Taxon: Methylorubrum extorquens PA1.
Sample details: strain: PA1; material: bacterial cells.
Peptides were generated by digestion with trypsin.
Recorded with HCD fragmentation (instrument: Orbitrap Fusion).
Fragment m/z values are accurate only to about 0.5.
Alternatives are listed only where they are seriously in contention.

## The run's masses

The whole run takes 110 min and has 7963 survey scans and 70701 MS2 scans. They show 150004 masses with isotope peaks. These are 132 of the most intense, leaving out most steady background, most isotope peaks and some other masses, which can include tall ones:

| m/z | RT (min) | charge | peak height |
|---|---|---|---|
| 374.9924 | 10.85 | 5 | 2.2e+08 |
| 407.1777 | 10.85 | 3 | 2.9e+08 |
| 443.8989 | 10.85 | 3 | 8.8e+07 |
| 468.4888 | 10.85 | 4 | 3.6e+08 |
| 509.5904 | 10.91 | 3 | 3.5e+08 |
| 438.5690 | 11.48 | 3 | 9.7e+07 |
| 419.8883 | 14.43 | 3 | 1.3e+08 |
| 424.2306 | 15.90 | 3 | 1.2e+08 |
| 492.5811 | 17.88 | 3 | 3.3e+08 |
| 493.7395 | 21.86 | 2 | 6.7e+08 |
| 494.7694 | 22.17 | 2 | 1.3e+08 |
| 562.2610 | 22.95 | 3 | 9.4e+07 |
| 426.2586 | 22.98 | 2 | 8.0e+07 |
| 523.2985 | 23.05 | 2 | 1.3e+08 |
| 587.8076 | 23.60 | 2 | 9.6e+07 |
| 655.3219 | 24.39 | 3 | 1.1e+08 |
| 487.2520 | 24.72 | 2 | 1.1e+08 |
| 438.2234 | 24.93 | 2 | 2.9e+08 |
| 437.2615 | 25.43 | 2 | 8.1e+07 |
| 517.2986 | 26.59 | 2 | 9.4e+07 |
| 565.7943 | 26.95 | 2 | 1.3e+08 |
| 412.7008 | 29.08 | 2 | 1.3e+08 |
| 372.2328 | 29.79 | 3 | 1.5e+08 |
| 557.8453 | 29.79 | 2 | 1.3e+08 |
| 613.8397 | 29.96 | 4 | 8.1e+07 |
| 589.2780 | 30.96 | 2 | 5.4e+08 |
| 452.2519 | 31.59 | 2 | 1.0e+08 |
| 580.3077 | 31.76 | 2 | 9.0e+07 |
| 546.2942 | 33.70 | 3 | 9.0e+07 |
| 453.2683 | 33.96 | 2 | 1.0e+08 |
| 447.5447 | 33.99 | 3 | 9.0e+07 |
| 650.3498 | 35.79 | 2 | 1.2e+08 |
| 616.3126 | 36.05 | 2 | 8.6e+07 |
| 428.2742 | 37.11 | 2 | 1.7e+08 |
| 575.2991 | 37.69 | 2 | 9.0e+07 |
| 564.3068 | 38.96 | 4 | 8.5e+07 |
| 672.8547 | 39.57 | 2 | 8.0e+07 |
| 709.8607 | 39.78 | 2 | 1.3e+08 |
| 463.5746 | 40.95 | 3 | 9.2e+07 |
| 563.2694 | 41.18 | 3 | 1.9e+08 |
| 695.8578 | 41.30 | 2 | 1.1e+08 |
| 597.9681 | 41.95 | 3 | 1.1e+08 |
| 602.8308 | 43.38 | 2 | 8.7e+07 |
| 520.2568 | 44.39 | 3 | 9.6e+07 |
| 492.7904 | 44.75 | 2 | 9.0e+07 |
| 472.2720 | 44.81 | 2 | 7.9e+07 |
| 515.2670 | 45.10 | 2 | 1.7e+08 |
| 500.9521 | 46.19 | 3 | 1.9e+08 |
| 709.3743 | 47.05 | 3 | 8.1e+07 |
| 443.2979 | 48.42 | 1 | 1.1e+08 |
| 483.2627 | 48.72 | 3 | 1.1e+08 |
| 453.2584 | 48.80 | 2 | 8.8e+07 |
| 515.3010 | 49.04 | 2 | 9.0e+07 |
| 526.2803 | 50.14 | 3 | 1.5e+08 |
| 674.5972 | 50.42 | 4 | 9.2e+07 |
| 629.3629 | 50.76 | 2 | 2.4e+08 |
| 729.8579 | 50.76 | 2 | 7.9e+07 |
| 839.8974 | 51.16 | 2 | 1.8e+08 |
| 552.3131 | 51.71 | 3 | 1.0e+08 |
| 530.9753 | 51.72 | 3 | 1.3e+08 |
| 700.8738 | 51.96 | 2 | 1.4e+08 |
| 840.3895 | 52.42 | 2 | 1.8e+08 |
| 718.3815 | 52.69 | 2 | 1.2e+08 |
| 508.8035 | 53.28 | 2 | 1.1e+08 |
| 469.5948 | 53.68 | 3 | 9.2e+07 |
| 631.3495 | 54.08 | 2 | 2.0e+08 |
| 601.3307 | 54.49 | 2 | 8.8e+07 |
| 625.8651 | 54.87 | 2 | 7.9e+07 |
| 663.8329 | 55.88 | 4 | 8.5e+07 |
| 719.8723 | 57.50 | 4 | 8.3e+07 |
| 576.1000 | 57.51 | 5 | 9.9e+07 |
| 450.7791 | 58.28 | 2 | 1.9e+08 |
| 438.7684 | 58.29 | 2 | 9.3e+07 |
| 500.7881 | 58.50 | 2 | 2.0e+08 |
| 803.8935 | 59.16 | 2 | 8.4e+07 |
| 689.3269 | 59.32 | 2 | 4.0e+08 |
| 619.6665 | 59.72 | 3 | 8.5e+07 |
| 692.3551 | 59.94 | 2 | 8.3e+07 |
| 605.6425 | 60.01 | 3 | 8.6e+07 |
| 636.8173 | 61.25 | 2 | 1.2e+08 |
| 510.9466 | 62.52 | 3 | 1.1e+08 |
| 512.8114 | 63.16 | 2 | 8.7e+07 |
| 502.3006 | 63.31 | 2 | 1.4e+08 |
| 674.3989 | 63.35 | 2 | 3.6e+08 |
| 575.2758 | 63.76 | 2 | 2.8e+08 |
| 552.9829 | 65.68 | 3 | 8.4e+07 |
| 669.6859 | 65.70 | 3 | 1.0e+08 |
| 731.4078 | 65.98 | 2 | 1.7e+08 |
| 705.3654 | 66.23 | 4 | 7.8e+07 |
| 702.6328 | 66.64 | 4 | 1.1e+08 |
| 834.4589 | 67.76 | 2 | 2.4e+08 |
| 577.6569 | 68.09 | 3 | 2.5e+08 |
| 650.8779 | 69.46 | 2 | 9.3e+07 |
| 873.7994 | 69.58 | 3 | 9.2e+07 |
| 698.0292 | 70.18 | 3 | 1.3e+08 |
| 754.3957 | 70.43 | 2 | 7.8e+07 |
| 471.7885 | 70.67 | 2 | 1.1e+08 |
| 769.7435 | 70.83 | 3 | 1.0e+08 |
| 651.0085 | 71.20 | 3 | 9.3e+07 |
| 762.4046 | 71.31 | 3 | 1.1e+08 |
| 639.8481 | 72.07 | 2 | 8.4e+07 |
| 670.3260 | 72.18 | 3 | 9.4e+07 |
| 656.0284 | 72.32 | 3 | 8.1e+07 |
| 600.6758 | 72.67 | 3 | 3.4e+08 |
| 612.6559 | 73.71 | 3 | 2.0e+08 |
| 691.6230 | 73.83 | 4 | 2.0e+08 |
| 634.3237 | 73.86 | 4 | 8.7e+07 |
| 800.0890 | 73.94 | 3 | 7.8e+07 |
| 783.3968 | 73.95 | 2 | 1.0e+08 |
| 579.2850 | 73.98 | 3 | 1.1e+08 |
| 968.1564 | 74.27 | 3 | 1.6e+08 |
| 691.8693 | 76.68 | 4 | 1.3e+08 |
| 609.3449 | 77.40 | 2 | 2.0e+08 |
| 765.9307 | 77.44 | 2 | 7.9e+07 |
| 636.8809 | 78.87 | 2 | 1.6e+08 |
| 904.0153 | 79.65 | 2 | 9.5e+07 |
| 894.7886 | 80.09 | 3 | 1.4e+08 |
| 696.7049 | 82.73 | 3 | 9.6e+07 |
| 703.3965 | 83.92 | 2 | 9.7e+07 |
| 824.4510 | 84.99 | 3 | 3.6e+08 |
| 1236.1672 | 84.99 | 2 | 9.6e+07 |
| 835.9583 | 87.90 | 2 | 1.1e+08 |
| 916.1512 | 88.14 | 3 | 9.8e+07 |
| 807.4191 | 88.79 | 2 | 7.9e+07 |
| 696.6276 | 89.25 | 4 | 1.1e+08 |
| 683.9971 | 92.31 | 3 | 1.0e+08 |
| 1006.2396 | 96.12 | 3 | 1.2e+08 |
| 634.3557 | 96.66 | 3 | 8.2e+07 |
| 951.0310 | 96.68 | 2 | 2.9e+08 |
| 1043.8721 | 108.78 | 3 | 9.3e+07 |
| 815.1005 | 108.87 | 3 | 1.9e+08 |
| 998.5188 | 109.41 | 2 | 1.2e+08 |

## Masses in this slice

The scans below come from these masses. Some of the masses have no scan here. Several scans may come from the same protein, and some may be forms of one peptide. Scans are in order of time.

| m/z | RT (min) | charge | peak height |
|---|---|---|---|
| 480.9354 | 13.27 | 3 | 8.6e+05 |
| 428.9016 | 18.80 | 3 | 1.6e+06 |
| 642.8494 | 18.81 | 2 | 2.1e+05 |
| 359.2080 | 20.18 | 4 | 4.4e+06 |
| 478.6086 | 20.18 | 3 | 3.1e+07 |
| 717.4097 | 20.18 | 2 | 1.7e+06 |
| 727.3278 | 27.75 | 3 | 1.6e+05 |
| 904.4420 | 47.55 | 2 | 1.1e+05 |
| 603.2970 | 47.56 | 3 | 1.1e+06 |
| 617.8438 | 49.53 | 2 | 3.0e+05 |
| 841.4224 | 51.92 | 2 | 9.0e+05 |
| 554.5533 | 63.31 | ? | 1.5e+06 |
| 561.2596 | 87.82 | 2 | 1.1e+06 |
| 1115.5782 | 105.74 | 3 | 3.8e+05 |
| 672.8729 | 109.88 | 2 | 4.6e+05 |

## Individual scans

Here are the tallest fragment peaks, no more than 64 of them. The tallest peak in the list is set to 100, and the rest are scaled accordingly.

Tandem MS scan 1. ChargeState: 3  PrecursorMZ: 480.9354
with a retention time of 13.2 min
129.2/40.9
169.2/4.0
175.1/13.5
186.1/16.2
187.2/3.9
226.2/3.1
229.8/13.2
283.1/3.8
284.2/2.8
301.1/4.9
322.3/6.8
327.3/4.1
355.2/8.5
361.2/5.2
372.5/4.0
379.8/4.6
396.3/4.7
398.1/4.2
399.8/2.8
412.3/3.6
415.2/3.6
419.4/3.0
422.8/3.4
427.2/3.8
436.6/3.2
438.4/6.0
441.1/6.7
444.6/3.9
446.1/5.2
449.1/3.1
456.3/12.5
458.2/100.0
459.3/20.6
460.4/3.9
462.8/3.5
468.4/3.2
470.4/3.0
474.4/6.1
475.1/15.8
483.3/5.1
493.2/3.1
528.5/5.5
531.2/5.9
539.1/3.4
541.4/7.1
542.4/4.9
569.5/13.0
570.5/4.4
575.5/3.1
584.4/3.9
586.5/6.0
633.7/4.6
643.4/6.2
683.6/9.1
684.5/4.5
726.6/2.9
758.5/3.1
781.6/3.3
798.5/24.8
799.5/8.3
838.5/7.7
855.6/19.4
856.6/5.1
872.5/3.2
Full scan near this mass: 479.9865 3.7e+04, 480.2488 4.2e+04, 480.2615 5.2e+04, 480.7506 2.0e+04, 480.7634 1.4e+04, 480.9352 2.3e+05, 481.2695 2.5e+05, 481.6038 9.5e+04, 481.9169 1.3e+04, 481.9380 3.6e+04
Ranking:
* RVVTLNDGKPGER, probability 0.99
Source protein: Formate dehydrogenase (fdh3B, Q84FZ7, Methylorubrum extorquens)
Annotated peaks:
129.2/40.9 "a1"
169.2/4.0 "none"
175.1/13.5 "y1"
186.1/16.2 "none"
187.2/3.9 "none"
226.2/3.1 "none"
229.8/13.2 "y4++"
283.1/3.8 "none"
284.2/2.8 "none"
301.1/4.9 "none"
322.3/6.8 "y6++"
327.3/4.1 "a3"
355.2/8.5 "b3 or b10-H2O+++"
361.2/5.2 "none"
372.5/4.0 "none"
379.8/4.6 "y7++"
396.3/4.7 "none"
398.1/4.2 "none"
399.8/2.8 "b7++"
412.3/3.6 "none"
415.2/3.6 "none"
419.4/3.0 "none"
422.8/3.4 "none"
427.2/3.8 "none"
436.6/3.2 "none"
438.4/6.0 "b4-H2O"
441.1/6.7 "none"
444.6/3.9 "none"
446.1/5.2 "none"
449.1/3.1 "none"
456.3/12.5 "b4"
458.2/100.0 "y4"
459.3/20.6 "y4 isotope"
460.4/3.9 "none"
462.8/3.5 "none"
468.4/3.2 "none"
470.4/3.0 "none"
474.4/6.1 "none"
475.1/15.8 "parent-H2O+++"
483.3/5.1 "none"
493.2/3.1 "none"
528.5/5.5 "none"
531.2/5.9 "none"
539.1/3.4 "none"
541.4/7.1 "none"
542.4/4.9 "none"
569.5/13.0 "b5 or b11++"
570.5/4.4 "none"
575.5/3.1 "none"
584.4/3.9 "none"
586.5/6.0 "y5"
633.7/4.6 "none"
643.4/6.2 "y6"
683.6/9.1 "b6"
684.5/4.5 "b6 isotope"
726.6/2.9 "none"
758.5/3.1 "y7"
781.6/3.3 "none"
798.5/24.8 "b7"
799.5/8.3 "b7 isotope"
838.5/7.7 "none"
855.6/19.4 "b8"
856.6/5.1 "b8 isotope"
872.5/3.2 "y8"

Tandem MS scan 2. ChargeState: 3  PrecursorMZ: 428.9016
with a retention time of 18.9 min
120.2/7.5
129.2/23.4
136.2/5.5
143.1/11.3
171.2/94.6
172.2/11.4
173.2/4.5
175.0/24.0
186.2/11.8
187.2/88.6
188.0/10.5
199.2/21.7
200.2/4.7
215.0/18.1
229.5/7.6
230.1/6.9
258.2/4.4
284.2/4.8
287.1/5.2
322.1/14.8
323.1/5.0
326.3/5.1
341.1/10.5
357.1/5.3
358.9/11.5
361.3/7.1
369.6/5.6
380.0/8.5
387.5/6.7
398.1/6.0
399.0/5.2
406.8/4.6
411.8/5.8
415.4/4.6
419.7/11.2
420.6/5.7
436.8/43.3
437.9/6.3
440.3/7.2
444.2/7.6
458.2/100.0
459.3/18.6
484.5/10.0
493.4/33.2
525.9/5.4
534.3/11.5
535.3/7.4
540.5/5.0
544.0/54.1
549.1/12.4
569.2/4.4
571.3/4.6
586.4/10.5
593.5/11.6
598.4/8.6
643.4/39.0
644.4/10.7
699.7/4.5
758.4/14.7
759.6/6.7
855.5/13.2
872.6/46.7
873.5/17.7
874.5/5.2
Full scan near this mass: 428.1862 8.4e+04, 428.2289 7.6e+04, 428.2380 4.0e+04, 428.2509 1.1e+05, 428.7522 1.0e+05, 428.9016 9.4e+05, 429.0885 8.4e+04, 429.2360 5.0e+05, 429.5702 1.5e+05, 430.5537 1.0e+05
Relative to scan 1, this peptide measures about 156.10 Da lighter. The peaks in common include that scan's y1, y4, y5, y6, y7, y7++ and y8.
Ranking:
* VVTLNDGKPGER, probability 0.99
Source protein: Formate dehydrogenase (fdh3B, Q84FZ7, Methylorubrum extorquens)
Annotated peaks:
120.2/7.5 "none"
129.2/23.4 "none"
136.2/5.5 "none"
143.1/11.3 "none"
171.2/94.6 "a2"
172.2/11.4 "none"
173.2/4.5 "none"
175.0/24.0 "y1"
186.2/11.8 "none"
187.2/88.6 "none"
188.0/10.5 "none"
199.2/21.7 "b2"
200.2/4.7 "none"
215.0/18.1 "none"
229.5/7.6 "none"
230.1/6.9 "none"
258.2/4.4 "none"
284.2/4.8 "none"
287.1/5.2 "none"
322.1/14.8 "y6++ or b6++"
323.1/5.0 "none"
326.3/5.1 "none"
341.1/10.5 "none"
357.1/5.3 "none"
358.9/11.5 "none"
361.3/7.1 "y3"
369.6/5.6 "none"
380.0/8.5 "y7++"
387.5/6.7 "none"
398.1/6.0 "none"
399.0/5.2 "none"
406.8/4.6 "none"
411.8/5.8 "none"
415.4/4.6 "none"
419.7/11.2 "none"
420.6/5.7 "none"
436.8/43.3 "y8++"
437.9/6.3 "none"
440.3/7.2 "y4-H2O"
444.2/7.6 "none"
458.2/100.0 "y4"
459.3/18.6 "y4 isotope"
484.5/10.0 "y9-H2O++"
493.4/33.2 "y9++"
525.9/5.4 "none"
534.3/11.5 "none"
535.3/7.4 "none"
540.5/5.0 "none"
544.0/54.1 "y10++"
549.1/12.4 "none"
569.2/4.4 "none"
571.3/4.6 "none"
586.4/10.5 "y5"
593.5/11.6 "y11++"
598.4/8.6 "none"
643.4/39.0 "y6"
644.4/10.7 "y6 isotope"
699.7/4.5 "none"
758.4/14.7 "y7"
759.6/6.7 "none"
855.5/13.2 "y8-NH3"
872.6/46.7 "y8"
873.5/17.7 "y8 isotope"
874.5/5.2 "none"

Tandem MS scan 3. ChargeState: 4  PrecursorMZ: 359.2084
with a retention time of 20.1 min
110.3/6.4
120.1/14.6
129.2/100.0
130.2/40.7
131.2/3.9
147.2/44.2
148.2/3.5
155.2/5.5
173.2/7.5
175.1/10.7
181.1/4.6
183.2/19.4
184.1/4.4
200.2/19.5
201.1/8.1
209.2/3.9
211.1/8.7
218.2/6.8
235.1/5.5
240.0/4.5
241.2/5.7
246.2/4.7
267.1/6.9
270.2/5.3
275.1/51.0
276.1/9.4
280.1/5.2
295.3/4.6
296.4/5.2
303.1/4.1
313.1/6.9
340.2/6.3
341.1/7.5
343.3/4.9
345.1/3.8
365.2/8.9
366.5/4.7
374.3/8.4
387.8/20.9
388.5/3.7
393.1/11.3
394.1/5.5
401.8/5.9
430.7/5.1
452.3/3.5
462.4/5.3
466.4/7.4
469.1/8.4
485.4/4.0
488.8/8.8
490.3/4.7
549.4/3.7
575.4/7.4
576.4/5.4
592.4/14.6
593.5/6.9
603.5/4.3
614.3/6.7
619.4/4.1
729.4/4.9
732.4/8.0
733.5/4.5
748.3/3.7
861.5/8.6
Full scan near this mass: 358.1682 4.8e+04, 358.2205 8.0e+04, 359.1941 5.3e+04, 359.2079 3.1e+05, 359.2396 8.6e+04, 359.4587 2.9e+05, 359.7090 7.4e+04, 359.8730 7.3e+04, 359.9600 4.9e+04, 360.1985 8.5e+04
Ranking:
* AKLAAHPIEEVGAK, probability 0.99
Source protein: Ketol-acid reductoisomerase (NADP(+)) (ilvC, A9VZF3, Methylorubrum extorquens)
Annotated peaks:
110.3/6.4 "none"
120.1/14.6 "none"
129.2/100.0 "y1-H2O"
130.2/40.7 "none"
131.2/3.9 "none"
147.2/44.2 "y1"
148.2/3.5 "none"
155.2/5.5 "none"
173.2/7.5 "none"
175.1/10.7 "none"
181.1/4.6 "none"
183.2/19.4 "b2-NH3"
184.1/4.4 "none"
200.2/19.5 "b2"
201.1/8.1 "none"
209.2/3.9 "none"
211.1/8.7 "none"
218.2/6.8 "y2"
235.1/5.5 "none"
240.0/4.5 "none"
241.2/5.7 "none"
246.2/4.7 "none"
267.1/6.9 "none"
270.2/5.3 "none"
275.1/51.0 "y3"
276.1/9.4 "none"
280.1/5.2 "none"
295.3/4.6 "b3-H2O"
296.4/5.2 "none"
303.1/4.1 "none"
313.1/6.9 "none"
340.2/6.3 "none"
341.1/7.5 "none"
343.3/4.9 "none"
345.1/3.8 "none"
365.2/8.9 "none"
366.5/4.7 "none"
374.3/8.4 "y4"
387.8/20.9 "none"
388.5/3.7 "none"
393.1/11.3 "none"
394.1/5.5 "none"
401.8/5.9 "b8++"
430.7/5.1 "none"
452.3/3.5 "none"
462.4/5.3 "none"
466.4/7.4 "b9++"
469.1/8.4 "none"
485.4/4.0 "none"
488.8/8.8 "none"
490.3/4.7 "y9++"
549.4/3.7 "none"
575.4/7.4 "b6-NH3"
576.4/5.4 "none"
592.4/14.6 "b6"
593.5/6.9 "b6 isotope"
603.5/4.3 "none"
614.3/6.7 "y6-H2O"
619.4/4.1 "none"
729.4/4.9 "none"
732.4/8.0 "none"
733.5/4.5 "none"
748.3/3.7 "none"
861.5/8.6 "none"

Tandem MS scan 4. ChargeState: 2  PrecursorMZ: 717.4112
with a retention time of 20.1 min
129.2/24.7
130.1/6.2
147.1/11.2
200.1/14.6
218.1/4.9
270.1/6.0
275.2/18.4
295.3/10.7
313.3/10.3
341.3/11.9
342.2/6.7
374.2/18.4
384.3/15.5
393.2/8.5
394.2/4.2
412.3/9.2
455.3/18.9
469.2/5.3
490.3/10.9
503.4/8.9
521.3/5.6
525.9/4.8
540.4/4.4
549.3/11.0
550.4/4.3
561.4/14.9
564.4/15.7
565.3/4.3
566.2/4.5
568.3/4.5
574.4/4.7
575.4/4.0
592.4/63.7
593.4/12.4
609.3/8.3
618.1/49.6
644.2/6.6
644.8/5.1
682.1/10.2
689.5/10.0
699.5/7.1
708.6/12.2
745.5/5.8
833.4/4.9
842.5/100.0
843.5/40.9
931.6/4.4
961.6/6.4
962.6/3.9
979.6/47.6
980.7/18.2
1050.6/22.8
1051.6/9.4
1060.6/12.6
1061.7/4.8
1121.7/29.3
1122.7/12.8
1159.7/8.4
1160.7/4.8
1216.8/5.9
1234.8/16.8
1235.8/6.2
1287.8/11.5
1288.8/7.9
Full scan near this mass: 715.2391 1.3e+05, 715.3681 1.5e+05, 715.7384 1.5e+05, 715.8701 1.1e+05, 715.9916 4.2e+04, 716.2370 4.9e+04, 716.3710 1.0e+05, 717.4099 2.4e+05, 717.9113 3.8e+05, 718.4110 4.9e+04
Same neutral mass as scan 3, in a different charge state and at about the same time. Recurring here: that scan's b2, b6, y1, y2, y3, y4 and y9++.
Ranking:
* AKLAAHPIEEVGAK, probability 0.99
Source protein: Ketol-acid reductoisomerase (NADP(+)) (ilvC, A9VZF3, Methylorubrum extorquens)
Annotated peaks:
129.2/24.7 "y1-H2O"
130.1/6.2 "none"
147.1/11.2 "y1"
200.1/14.6 "b2"
218.1/4.9 "y2"
270.1/6.0 "none"
275.2/18.4 "y3"
295.3/10.7 "b3-H2O"
313.3/10.3 "b3"
341.3/11.9 "none"
342.2/6.7 "none"
374.2/18.4 "y4"
384.3/15.5 "b4"
393.2/8.5 "none"
394.2/4.2 "none"
412.3/9.2 "none"
455.3/18.9 "b5"
469.2/5.3 "none"
490.3/10.9 "y9++"
503.4/8.9 "y5"
521.3/5.6 "none"
525.9/4.8 "y10++"
540.4/4.4 "none"
549.3/11.0 "none"
550.4/4.3 "none"
561.4/14.9 "y11++"
564.4/15.7 "a6"
565.3/4.3 "none"
566.2/4.5 "none"
568.3/4.5 "none"
574.4/4.7 "b6-H2O"
575.4/4.0 "none"
592.4/63.7 "b6"
593.4/12.4 "b6 isotope"
609.3/8.3 "none"
618.1/49.6 "y12++"
644.2/6.6 "none"
644.8/5.1 "none"
682.1/10.2 "y13++"
689.5/10.0 "b7"
699.5/7.1 "none"
708.6/12.2 "parent-H2O++"
745.5/5.8 "y7"
833.4/4.9 "none"
842.5/100.0 "y8"
843.5/40.9 "y8 isotope"
931.6/4.4 "b9"
961.6/6.4 "y9-H2O"
962.6/3.9 "none"
979.6/47.6 "y9"
980.7/18.2 "y9 isotope"
1050.6/22.8 "y10"
1051.6/9.4 "y10 isotope"
1060.6/12.6 "b10"
1061.7/4.8 "b10 isotope"
1121.7/29.3 "y11"
1122.7/12.8 "y11 isotope"
1159.7/8.4 "b11"
1160.7/4.8 "b11 isotope"
1216.8/5.9 "none"
1234.8/16.8 "y12"
1235.8/6.2 "y12 isotope"
1287.8/11.5 "b13"
1288.8/7.9 "b13 isotope"

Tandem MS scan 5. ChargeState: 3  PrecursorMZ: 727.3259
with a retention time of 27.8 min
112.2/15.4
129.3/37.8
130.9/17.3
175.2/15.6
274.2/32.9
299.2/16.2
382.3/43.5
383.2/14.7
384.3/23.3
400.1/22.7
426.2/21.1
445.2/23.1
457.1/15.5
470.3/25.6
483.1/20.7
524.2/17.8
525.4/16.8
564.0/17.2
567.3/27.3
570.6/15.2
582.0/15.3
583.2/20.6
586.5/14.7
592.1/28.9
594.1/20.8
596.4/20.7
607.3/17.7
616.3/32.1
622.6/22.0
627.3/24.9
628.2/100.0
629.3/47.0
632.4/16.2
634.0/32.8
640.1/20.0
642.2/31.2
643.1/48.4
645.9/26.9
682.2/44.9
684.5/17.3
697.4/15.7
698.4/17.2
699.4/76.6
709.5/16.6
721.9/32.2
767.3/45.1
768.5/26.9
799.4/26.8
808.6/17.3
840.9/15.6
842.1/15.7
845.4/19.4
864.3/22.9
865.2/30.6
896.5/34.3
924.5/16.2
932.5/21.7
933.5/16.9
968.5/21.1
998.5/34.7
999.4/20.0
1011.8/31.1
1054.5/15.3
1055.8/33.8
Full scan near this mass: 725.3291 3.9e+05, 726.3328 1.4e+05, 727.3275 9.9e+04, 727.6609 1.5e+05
Ranking:
* SASAHEGGWDKSAENSYEVR, probability 0.99
Source protein: D-3-phosphoglycerate dehydrogenase (BK022_16660, A0A1S1P408, Methylorubrum extorquens)
Annotated peaks:
112.2/15.4 "none"
129.3/37.8 "none"
130.9/17.3 "none"
175.2/15.6 "y1"
274.2/32.9 "y2"
299.2/16.2 "b4-H2O"
382.3/43.5 "none"
383.2/14.7 "none"
384.3/23.3 "y6++"
400.1/22.7 "none"
426.2/21.1 "a5"
445.2/23.1 "none"
457.1/15.5 "none"
470.3/25.6 "none"
483.1/20.7 "none"
524.2/17.8 "none"
525.4/16.8 "none"
564.0/17.2 "b11++"
567.3/27.3 "none"
570.6/15.2 "none"
582.0/15.3 "none"
583.2/20.6 "b6"
586.5/14.7 "none"
592.1/28.9 "y10++"
594.1/20.8 "none"
596.4/20.7 "none"
607.3/17.7 "b12++"
616.3/32.1 "none"
622.6/22.0 "none"
627.3/24.9 "none"
628.2/100.0 "none"
629.3/47.0 "none"
632.4/16.2 "none"
634.0/32.8 "b13-H2O++"
640.1/20.0 "none"
642.2/31.2 "none"
643.1/48.4 "b13++"
645.9/26.9 "y17+++"
682.2/44.9 "none"
684.5/17.3 "none"
697.4/15.7 "b8"
698.4/17.2 "b14-H2O++ or y19+++"
699.4/76.6 "none"
709.5/16.6 "none"
721.9/32.2 "none"
767.3/45.1 "y6"
768.5/26.9 "none"
799.4/26.8 "none"
808.6/17.3 "none"
840.9/15.6 "none"
842.1/15.7 "none"
845.4/19.4 "none"
864.3/22.9 "y15++"
865.2/30.6 "none"
896.5/34.3 "y7"
924.5/16.2 "none"
932.5/21.7 "y16++"
933.5/16.9 "none"
968.5/21.1 "none"
998.5/34.7 "b10"
999.4/20.0 "b10 isotope"
1011.8/31.1 "y18++"
1054.5/15.3 "y9"
1055.8/33.8 "none"

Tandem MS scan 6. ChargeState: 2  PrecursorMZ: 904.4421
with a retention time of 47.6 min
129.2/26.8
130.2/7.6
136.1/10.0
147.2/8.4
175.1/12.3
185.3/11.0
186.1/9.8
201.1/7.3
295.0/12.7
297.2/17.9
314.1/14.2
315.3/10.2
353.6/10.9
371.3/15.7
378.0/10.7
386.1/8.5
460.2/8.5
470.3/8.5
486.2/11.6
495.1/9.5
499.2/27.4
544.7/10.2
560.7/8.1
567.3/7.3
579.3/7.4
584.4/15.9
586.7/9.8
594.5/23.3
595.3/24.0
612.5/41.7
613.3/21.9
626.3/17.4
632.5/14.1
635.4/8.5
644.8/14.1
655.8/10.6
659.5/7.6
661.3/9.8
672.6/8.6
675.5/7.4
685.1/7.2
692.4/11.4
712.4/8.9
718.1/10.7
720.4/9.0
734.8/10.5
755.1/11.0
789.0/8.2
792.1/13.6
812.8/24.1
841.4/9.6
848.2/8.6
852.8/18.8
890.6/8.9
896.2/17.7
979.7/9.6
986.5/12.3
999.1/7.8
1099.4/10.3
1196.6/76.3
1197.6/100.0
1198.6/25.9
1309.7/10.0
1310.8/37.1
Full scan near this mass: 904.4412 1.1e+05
Ranking:
* LAEGKLPLC(+57.02)AEMC(+57.02)STK, probability 0.99
Source protein: Formate dehydrogenase (fdh3B, Q84FZ7, Methylorubrum extorquens)
Annotated peaks:
129.2/26.8 "y1-H2O"
130.2/7.6 "none"
136.1/10.0 "none"
147.2/8.4 "y1"
175.1/12.3 "none"
185.3/11.0 "b2"
186.1/9.8 "none"
201.1/7.3 "none"
295.0/12.7 "none"
297.2/17.9 "none"
314.1/14.2 "b3"
315.3/10.2 "none"
353.6/10.9 "none"
371.3/15.7 "b4"
378.0/10.7 "none"
386.1/8.5 "none"
460.2/8.5 "none"
470.3/8.5 "none"
486.2/11.6 "none"
495.1/9.5 "y4"
499.2/27.4 "b5"
544.7/10.2 "none"
560.7/8.1 "none"
567.3/7.3 "none"
579.3/7.4 "none"
584.4/15.9 "a6"
586.7/9.8 "none"
594.5/23.3 "b6-H2O"
595.3/24.0 "none"
612.5/41.7 "b6"
613.3/21.9 "b6 isotope"
626.3/17.4 "y5"
632.5/14.1 "none"
635.4/8.5 "none"
644.8/14.1 "none"
655.8/10.6 "none"
659.5/7.6 "none"
661.3/9.8 "none"
672.6/8.6 "none"
675.5/7.4 "none"
685.1/7.2 "none"
692.4/11.4 "b7-NH3"
712.4/8.9 "none"
718.1/10.7 "none"
720.4/9.0 "none"
734.8/10.5 "none"
755.1/11.0 "none"
789.0/8.2 "none"
792.1/13.6 "none"
812.8/24.1 "y14++"
841.4/9.6 "none"
848.2/8.6 "y15++"
852.8/18.8 "none"
890.6/8.9 "none"
896.2/17.7 "none"
979.7/9.6 "none"
986.5/12.3 "y8"
999.1/7.8 "none"
1099.4/10.3 "y9"
1196.6/76.3 "y10"
1197.6/100.0 "none"
1198.6/25.9 "none"
1309.7/10.0 "y11"
1310.8/37.1 "none"

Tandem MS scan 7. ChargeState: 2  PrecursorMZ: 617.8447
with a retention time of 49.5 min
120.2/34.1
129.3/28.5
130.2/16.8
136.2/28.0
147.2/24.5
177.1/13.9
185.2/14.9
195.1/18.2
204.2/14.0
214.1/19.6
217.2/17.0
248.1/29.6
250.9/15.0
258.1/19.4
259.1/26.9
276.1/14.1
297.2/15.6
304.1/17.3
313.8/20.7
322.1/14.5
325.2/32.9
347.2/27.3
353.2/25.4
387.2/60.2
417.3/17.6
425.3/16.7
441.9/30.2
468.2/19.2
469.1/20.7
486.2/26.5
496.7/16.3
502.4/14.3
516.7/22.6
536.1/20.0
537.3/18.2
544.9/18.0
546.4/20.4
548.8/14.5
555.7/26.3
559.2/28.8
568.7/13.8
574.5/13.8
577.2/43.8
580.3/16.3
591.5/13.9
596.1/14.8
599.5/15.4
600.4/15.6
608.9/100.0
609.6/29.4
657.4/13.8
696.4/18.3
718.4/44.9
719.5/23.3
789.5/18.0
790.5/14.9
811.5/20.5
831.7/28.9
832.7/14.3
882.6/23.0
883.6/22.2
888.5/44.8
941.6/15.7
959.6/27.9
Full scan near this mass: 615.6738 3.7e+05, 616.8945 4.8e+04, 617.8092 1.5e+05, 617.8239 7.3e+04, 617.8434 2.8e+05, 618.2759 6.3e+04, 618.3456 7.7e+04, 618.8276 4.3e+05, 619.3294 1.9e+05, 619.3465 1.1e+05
Ranking:
* (-17.03)-QAAVADHLVVTK, probability 0.95
Source protein: Putative GTPase, putative cobalamin biosynthesis protein (CobW homolog) (TK0001_4911, A0A2N9AVY5, Methylorubrum extorquens)
Annotated peaks:
120.2/34.1 "none"
129.3/28.5 "none"
130.2/16.8 "none"
136.2/28.0 "none"
147.2/24.5 "y1"
177.1/13.9 "none"
185.2/14.9 "none"
195.1/18.2 "none"
204.2/14.0 "none"
214.1/19.6 "none"
217.2/17.0 "none"
248.1/29.6 "y2"
250.9/15.0 "none"
258.1/19.4 "none"
259.1/26.9 "none"
276.1/14.1 "none"
297.2/15.6 "none"
304.1/17.3 "none"
313.8/20.7 "none"
322.1/14.5 "none"
325.2/32.9 "a4"
347.2/27.3 "y3"
353.2/25.4 "b4"
387.2/60.2 "none"
417.3/17.6 "none"
425.3/16.7 "none"
441.9/30.2 "y8++"
468.2/19.2 "none"
469.1/20.7 "none"
486.2/26.5 "none"
496.7/16.3 "none"
502.4/14.3 "none"
516.7/22.6 "none"
536.1/20.0 "none"
537.3/18.2 "none"
544.9/18.0 "none"
546.4/20.4 "none"
548.8/14.5 "none"
555.7/26.3 "none"
559.2/28.8 "none"
568.7/13.8 "none"
574.5/13.8 "none"
577.2/43.8 "none"
580.3/16.3 "none"
591.5/13.9 "none"
596.1/14.8 "none"
599.5/15.4 "none"
600.4/15.6 "none"
608.9/100.0 "parent-H2O++"
609.6/29.4 "none"
657.4/13.8 "none"
696.4/18.3 "y6"
718.4/44.9 "none"
719.5/23.3 "none"
789.5/18.0 "b8"
790.5/14.9 "none"
811.5/20.5 "y7"
831.7/28.9 "none"
832.7/14.3 "none"
882.6/23.0 "y8"
883.6/22.2 "none"
888.5/44.8 "b9"
941.6/15.7 "none"
959.6/27.9 "none"

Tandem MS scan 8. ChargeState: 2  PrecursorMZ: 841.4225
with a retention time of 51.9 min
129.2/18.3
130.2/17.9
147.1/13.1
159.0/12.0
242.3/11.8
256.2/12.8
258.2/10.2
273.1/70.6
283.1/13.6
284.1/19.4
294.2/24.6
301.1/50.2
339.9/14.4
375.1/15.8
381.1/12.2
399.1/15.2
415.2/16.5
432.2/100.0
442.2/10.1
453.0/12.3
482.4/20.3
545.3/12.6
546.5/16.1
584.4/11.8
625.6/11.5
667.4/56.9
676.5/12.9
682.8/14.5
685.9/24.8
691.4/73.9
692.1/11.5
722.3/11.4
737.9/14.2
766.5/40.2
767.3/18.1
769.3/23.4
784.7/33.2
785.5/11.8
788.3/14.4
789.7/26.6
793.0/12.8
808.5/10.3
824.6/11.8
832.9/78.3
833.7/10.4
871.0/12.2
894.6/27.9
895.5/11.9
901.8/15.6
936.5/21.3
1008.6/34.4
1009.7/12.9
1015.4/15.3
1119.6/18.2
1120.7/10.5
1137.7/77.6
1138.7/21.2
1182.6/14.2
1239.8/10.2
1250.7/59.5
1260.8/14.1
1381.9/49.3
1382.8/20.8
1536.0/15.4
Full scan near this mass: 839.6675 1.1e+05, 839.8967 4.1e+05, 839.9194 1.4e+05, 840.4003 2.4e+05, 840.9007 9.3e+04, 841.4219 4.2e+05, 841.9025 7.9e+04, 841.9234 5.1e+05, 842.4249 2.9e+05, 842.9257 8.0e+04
Ranking:
* NWMLENKVGQTSFK, probability 0.99
Source protein: Ketol-acid reductoisomerase (NADP(+)) (ilvC, A9VZF3, Methylorubrum extorquens)
Annotated peaks:
129.2/18.3 "y1-H2O"
130.2/17.9 "none"
147.1/13.1 "y1"
159.0/12.0 "none"
242.3/11.8 "none"
256.2/12.8 "none"
258.2/10.2 "none"
273.1/70.6 "a2"
283.1/13.6 "none"
284.1/19.4 "none"
294.2/24.6 "y2"
301.1/50.2 "b2"
339.9/14.4 "none"
375.1/15.8 "none"
381.1/12.2 "none"
399.1/15.2 "none"
415.2/16.5 "b3-NH3"
432.2/100.0 "b3"
442.2/10.1 "none"
453.0/12.3 "none"
482.4/20.3 "y4"
545.3/12.6 "b4"
546.5/16.1 "none"
584.4/11.8 "none"
625.6/11.5 "none"
667.4/56.9 "y6"
676.5/12.9 "none"
682.8/14.5 "none"
685.9/24.8 "none"
691.4/73.9 "y12++"
692.1/11.5 "none"
722.3/11.4 "none"
737.9/14.2 "none"
766.5/40.2 "y7"
767.3/18.1 "y7 isotope"
769.3/23.4 "none"
784.7/33.2 "y13++"
785.5/11.8 "none"
788.3/14.4 "b6"
789.7/26.6 "none"
793.0/12.8 "none"
808.5/10.3 "none"
824.6/11.8 "none"
832.9/78.3 "parent-H2O++"
833.7/10.4 "none"
871.0/12.2 "none"
894.6/27.9 "y8"
895.5/11.9 "y8 isotope"
901.8/15.6 "none"
936.5/21.3 "none"
1008.6/34.4 "y9"
1009.7/12.9 "y9 isotope"
1015.4/15.3 "b8"
1119.6/18.2 "y10-H2O"
1120.7/10.5 "y10-H2O isotope"
1137.7/77.6 "y10"
1138.7/21.2 "y10 isotope"
1182.6/14.2 "b10-H2O"
1239.8/10.2 "none"
1250.7/59.5 "y11"
1260.8/14.1 "none"
1381.9/49.3 "y12"
1382.8/20.8 "y12 isotope"
1536.0/15.4 "none"

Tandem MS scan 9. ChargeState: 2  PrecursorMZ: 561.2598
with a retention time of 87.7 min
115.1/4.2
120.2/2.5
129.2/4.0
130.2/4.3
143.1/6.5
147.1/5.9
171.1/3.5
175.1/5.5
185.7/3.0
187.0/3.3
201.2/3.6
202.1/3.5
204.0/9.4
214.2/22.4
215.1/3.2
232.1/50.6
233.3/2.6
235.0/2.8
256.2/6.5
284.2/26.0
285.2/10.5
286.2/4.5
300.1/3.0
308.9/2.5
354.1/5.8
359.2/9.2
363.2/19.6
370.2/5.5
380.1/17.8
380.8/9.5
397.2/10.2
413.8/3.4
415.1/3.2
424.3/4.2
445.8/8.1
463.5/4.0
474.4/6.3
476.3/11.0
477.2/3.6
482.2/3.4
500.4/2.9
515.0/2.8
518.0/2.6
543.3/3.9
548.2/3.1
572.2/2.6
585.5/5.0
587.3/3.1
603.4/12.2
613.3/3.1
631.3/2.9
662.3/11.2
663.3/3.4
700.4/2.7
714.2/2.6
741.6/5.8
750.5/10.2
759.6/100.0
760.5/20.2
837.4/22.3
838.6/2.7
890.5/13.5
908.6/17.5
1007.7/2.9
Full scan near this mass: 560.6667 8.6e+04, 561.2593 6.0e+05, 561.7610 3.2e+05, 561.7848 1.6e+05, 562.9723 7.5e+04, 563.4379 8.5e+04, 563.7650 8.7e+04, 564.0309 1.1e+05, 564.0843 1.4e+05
Ranking:
* (+43.01)-GMMPWISEK, probability 0.70
Source protein: Ketol-acid reductoisomerase (NADP(+)) (ilvC, A9VZF3, Methylorubrum extorquens), if the peptide is right
Annotated peaks:
115.1/4.2 "none"
120.2/2.5 "none"
129.2/4.0 "y1-H2O"
130.2/4.3 "y1-NH3"
143.1/6.5 "none"
147.1/5.9 "y1"
171.1/3.5 "none"
175.1/5.5 "none"
185.7/3.0 "none"
187.0/3.3 "none"
201.2/3.6 "none"
202.1/3.5 "none"
204.0/9.4 "a2"
214.2/22.4 "b2-H2O"
215.1/3.2 "none"
232.1/50.6 "b2"
233.3/2.6 "none"
235.0/2.8 "none"
256.2/6.5 "none"
284.2/26.0 "none"
285.2/10.5 "none"
286.2/4.5 "none"
300.1/3.0 "none"
308.9/2.5 "none"
354.1/5.8 "none"
359.2/9.2 "none"
363.2/19.6 "b3 or y3"
370.2/5.5 "none"
380.1/17.8 "y6++"
380.8/9.5 "none"
397.2/10.2 "none"
413.8/3.4 "none"
415.1/3.2 "none"
424.3/4.2 "none"
445.8/8.1 "y7++"
463.5/4.0 "none"
474.4/6.3 "none"
476.3/11.0 "y4"
477.2/3.6 "y4 isotope"
482.2/3.4 "none"
500.4/2.9 "none"
515.0/2.8 "none"
518.0/2.6 "none"
543.3/3.9 "none"
548.2/3.1 "none"
572.2/2.6 "none"
585.5/5.0 "none"
587.3/3.1 "none"
603.4/12.2 "none"
613.3/3.1 "none"
631.3/2.9 "none"
662.3/11.2 "y5"
663.3/3.4 "y5 isotope"
700.4/2.7 "none"
714.2/2.6 "none"
741.6/5.8 "none"
750.5/10.2 "none"
759.6/100.0 "y6"
760.5/20.2 "y6 isotope"
837.4/22.3 "none"
838.6/2.7 "none"
890.5/13.5 "y7"
908.6/17.5 "none"
1007.7/2.9 "none"

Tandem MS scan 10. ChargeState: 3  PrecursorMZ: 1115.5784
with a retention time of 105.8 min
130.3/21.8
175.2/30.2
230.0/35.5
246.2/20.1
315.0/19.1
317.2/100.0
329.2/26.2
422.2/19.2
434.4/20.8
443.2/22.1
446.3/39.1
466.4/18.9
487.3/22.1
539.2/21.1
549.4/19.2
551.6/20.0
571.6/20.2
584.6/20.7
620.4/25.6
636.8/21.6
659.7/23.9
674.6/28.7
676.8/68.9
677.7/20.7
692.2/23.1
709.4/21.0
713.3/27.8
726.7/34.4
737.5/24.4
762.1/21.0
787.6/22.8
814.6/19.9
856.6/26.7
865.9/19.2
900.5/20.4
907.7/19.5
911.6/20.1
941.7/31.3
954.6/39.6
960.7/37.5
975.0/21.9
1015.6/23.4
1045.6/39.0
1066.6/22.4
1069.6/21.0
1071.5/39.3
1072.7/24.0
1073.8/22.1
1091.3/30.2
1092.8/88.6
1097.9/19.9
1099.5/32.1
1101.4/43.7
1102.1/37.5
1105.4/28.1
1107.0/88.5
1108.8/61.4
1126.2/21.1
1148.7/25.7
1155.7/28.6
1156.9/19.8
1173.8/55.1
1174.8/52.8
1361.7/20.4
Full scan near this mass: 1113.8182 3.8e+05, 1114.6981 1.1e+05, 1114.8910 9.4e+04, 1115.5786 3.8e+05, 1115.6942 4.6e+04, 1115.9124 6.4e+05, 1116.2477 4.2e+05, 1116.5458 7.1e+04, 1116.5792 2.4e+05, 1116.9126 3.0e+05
Ranking:
* TQVTTGLLDAAPALVAVGC(+57.02)FSVGTNQVDLEAAR, probability 0.90
Source protein: D-3-phosphoglycerate dehydrogenase (BK022_16660, A0A1S1P408, Methylorubrum extorquens)
Annotated peaks:
130.3/21.8 "none"
175.2/30.2 "y1"
230.0/35.5 "b2"
246.2/20.1 "y2"
315.0/19.1 "none"
317.2/100.0 "y3"
329.2/26.2 "b3"
422.2/19.2 "none"
434.4/20.8 "none"
443.2/22.1 "none"
446.3/39.1 "y4"
466.4/18.9 "none"
487.3/22.1 "none"
539.2/21.1 "none"
549.4/19.2 "none"
551.6/20.0 "none"
571.6/20.2 "none"
584.6/20.7 "none"
620.4/25.6 "none"
636.8/21.6 "none"
659.7/23.9 "none"
674.6/28.7 "y6"
676.8/68.9 "none"
677.7/20.7 "none"
692.2/23.1 "none"
709.4/21.0 "none"
713.3/27.8 "none"
726.7/34.4 "b15++"
737.5/24.4 "none"
762.1/21.0 "b16++"
787.6/22.8 "none"
814.6/19.9 "b8"
856.6/26.7 "none"
865.9/19.2 "none"
900.5/20.4 "none"
907.7/19.5 "none"
911.6/20.1 "none"
941.7/31.3 "none"
954.6/39.6 "none"
960.7/37.5 "none"
975.0/21.9 "none"
1015.6/23.4 "y9"
1045.6/39.0 "none"
1066.6/22.4 "none"
1069.6/21.0 "none"
1071.5/39.3 "b11"
1072.7/24.0 "b11 isotope"
1073.8/22.1 "none"
1091.3/30.2 "none"
1092.8/88.6 "none"
1097.9/19.9 "none"
1099.5/32.1 "none"
1101.4/43.7 "none"
1102.1/37.5 "none"
1105.4/28.1 "none"
1107.0/88.5 "none"
1108.8/61.4 "none"
1126.2/21.1 "none"
1148.7/25.7 "none"
1155.7/28.6 "y11-H2O"
1156.9/19.8 "y11-H2O isotope"
1173.8/55.1 "y11"
1174.8/52.8 "none"
1361.7/20.4 "none"

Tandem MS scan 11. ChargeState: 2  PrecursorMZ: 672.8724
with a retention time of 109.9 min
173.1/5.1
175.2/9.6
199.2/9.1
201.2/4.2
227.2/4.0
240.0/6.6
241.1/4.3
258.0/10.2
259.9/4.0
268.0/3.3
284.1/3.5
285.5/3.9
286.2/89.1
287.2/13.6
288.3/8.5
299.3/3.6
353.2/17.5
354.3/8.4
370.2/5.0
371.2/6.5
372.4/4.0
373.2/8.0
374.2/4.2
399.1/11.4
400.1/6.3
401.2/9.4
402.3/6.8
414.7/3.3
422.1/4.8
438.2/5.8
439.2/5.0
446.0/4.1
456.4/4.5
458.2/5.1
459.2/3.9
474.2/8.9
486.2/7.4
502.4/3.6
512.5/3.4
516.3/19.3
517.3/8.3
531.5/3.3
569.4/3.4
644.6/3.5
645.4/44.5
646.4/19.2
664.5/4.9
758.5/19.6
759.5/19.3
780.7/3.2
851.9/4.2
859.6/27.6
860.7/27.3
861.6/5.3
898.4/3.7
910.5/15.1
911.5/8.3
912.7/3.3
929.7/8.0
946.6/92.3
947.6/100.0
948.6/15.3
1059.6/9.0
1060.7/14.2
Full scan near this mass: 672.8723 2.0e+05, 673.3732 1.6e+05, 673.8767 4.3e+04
Ranking:
* GDLISTLEDLLR, probability 0.99
Source protein: Putative GTPase, putative cobalamin biosynthesis protein (CobW homolog) (TK0001_4911, A0A2N9AVY5, Methylorubrum extorquens)
Annotated peaks:
173.1/5.1 "b2"
175.2/9.6 "y1"
199.2/9.1 "none"
201.2/4.2 "none"
227.2/4.0 "none"
240.0/6.6 "none"
241.1/4.3 "none"
258.0/10.2 "none"
259.9/4.0 "none"
268.0/3.3 "none"
284.1/3.5 "none"
285.5/3.9 "none"
286.2/89.1 "b3"
287.2/13.6 "none"
288.3/8.5 "y2"
299.3/3.6 "none"
353.2/17.5 "none"
354.3/8.4 "none"
370.2/5.0 "none"
371.2/6.5 "a4"
372.4/4.0 "none"
373.2/8.0 "none"
374.2/4.2 "none"
399.1/11.4 "b4"
400.1/6.3 "none"
401.2/9.4 "y3"
402.3/6.8 "none"
414.7/3.3 "none"
422.1/4.8 "none"
438.2/5.8 "none"
439.2/5.0 "none"
446.0/4.1 "none"
456.4/4.5 "none"
458.2/5.1 "a5"
459.2/3.9 "none"
474.2/8.9 "none"
486.2/7.4 "b5"
502.4/3.6 "none"
512.5/3.4 "none"
516.3/19.3 "y4"
517.3/8.3 "y4 isotope"
531.5/3.3 "none"
569.4/3.4 "b6-H2O"
644.6/3.5 "y11++"
645.4/44.5 "y5"
646.4/19.2 "y5 isotope"
664.5/4.9 "none"
758.5/19.6 "y6"
759.5/19.3 "none"
780.7/3.2 "none"
851.9/4.2 "none"
859.6/27.6 "y7"
860.7/27.3 "none"
861.6/5.3 "none"
898.4/3.7 "none"
910.5/15.1 "none"
911.5/8.3 "none"
912.7/3.3 "none"
929.7/8.0 "none"
946.6/92.3 "y8"
947.6/100.0 "none"
948.6/15.3 "none"
1059.6/9.0 "y9"
1060.7/14.2 "none"

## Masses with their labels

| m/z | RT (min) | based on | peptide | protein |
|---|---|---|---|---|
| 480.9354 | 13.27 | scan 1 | RVVTLNDGKPGER | fdh3B |
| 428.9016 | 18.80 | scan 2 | VVTLNDGKPGER | fdh3B |
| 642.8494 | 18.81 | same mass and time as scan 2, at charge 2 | VVTLNDGKPGER | fdh3B |
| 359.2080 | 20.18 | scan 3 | AKLAAHPIEEVGAK | ilvC |
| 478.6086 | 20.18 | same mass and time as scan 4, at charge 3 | AKLAAHPIEEVGAK | ilvC |
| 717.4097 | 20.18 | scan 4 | AKLAAHPIEEVGAK | ilvC |
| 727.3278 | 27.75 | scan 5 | SASAHEGGWDKSAENSYEVR | D-3-phosphoglycerate dehydrogenase (A0A1S1P408) |
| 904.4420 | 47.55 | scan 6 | LAEGKLPLC(+57.02)AEMC(+57.02)STK | fdh3B |
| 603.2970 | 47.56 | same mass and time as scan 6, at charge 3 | LAEGKLPLC(+57.02)AEMC(+57.02)STK | fdh3B |
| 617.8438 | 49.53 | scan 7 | (-17.03)-QAAVADHLVVTK | Putative GTPase, putative cobalamin biosynthesis protein (CobW homolog) (A0A2N9AVY5) |
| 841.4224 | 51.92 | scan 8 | NWMLENKVGQTSFK | ilvC |
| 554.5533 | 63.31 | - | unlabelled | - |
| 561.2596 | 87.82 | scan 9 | (+43.01)-GMMPWISEK (uncertain) | ilvC, if the peptide is right |
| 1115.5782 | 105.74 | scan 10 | TQVTTGLLDAAPALVAVGC(+57.02)FSVGTNQVDLEAAR | D-3-phosphoglycerate dehydrogenase (A0A1S1P408) |
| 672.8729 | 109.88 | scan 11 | GDLISTLEDLLR | Putative GTPase, putative cobalamin biosynthesis protein (CobW homolog) (A0A2N9AVY5) |

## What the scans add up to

- Scans 1, 2 and 6: 3 peptides of Formate dehydrogenase (fdh3B, Q84FZ7, Methylorubrum extorquens). These scans cover residues 37-49 and 143-158 of its 198 residues.
- Scans 3, 4 and 8: 2 peptides of Ketol-acid reductoisomerase (NADP(+)) (ilvC, A9VZF3, Methylorubrum extorquens). These scans cover residues 290-303 and 307-320 of its 339 residues. Scan 9 may belong here too.
- Scans 5 and 10: 2 peptides of D-3-phosphoglycerate dehydrogenase (BK022_16660, A0A1S1P408, Methylorubrum extorquens). These scans cover residues 64-96 and 132-151 of its 416 residues.
- Scans 7 and 11: 2 peptides of Putative GTPase, putative cobalamin biosynthesis protein (CobW homolog) (TK0001_4911, A0A2N9AVY5, Methylorubrum extorquens). These scans cover residues 80-91 and 158-169 of its 366 residues.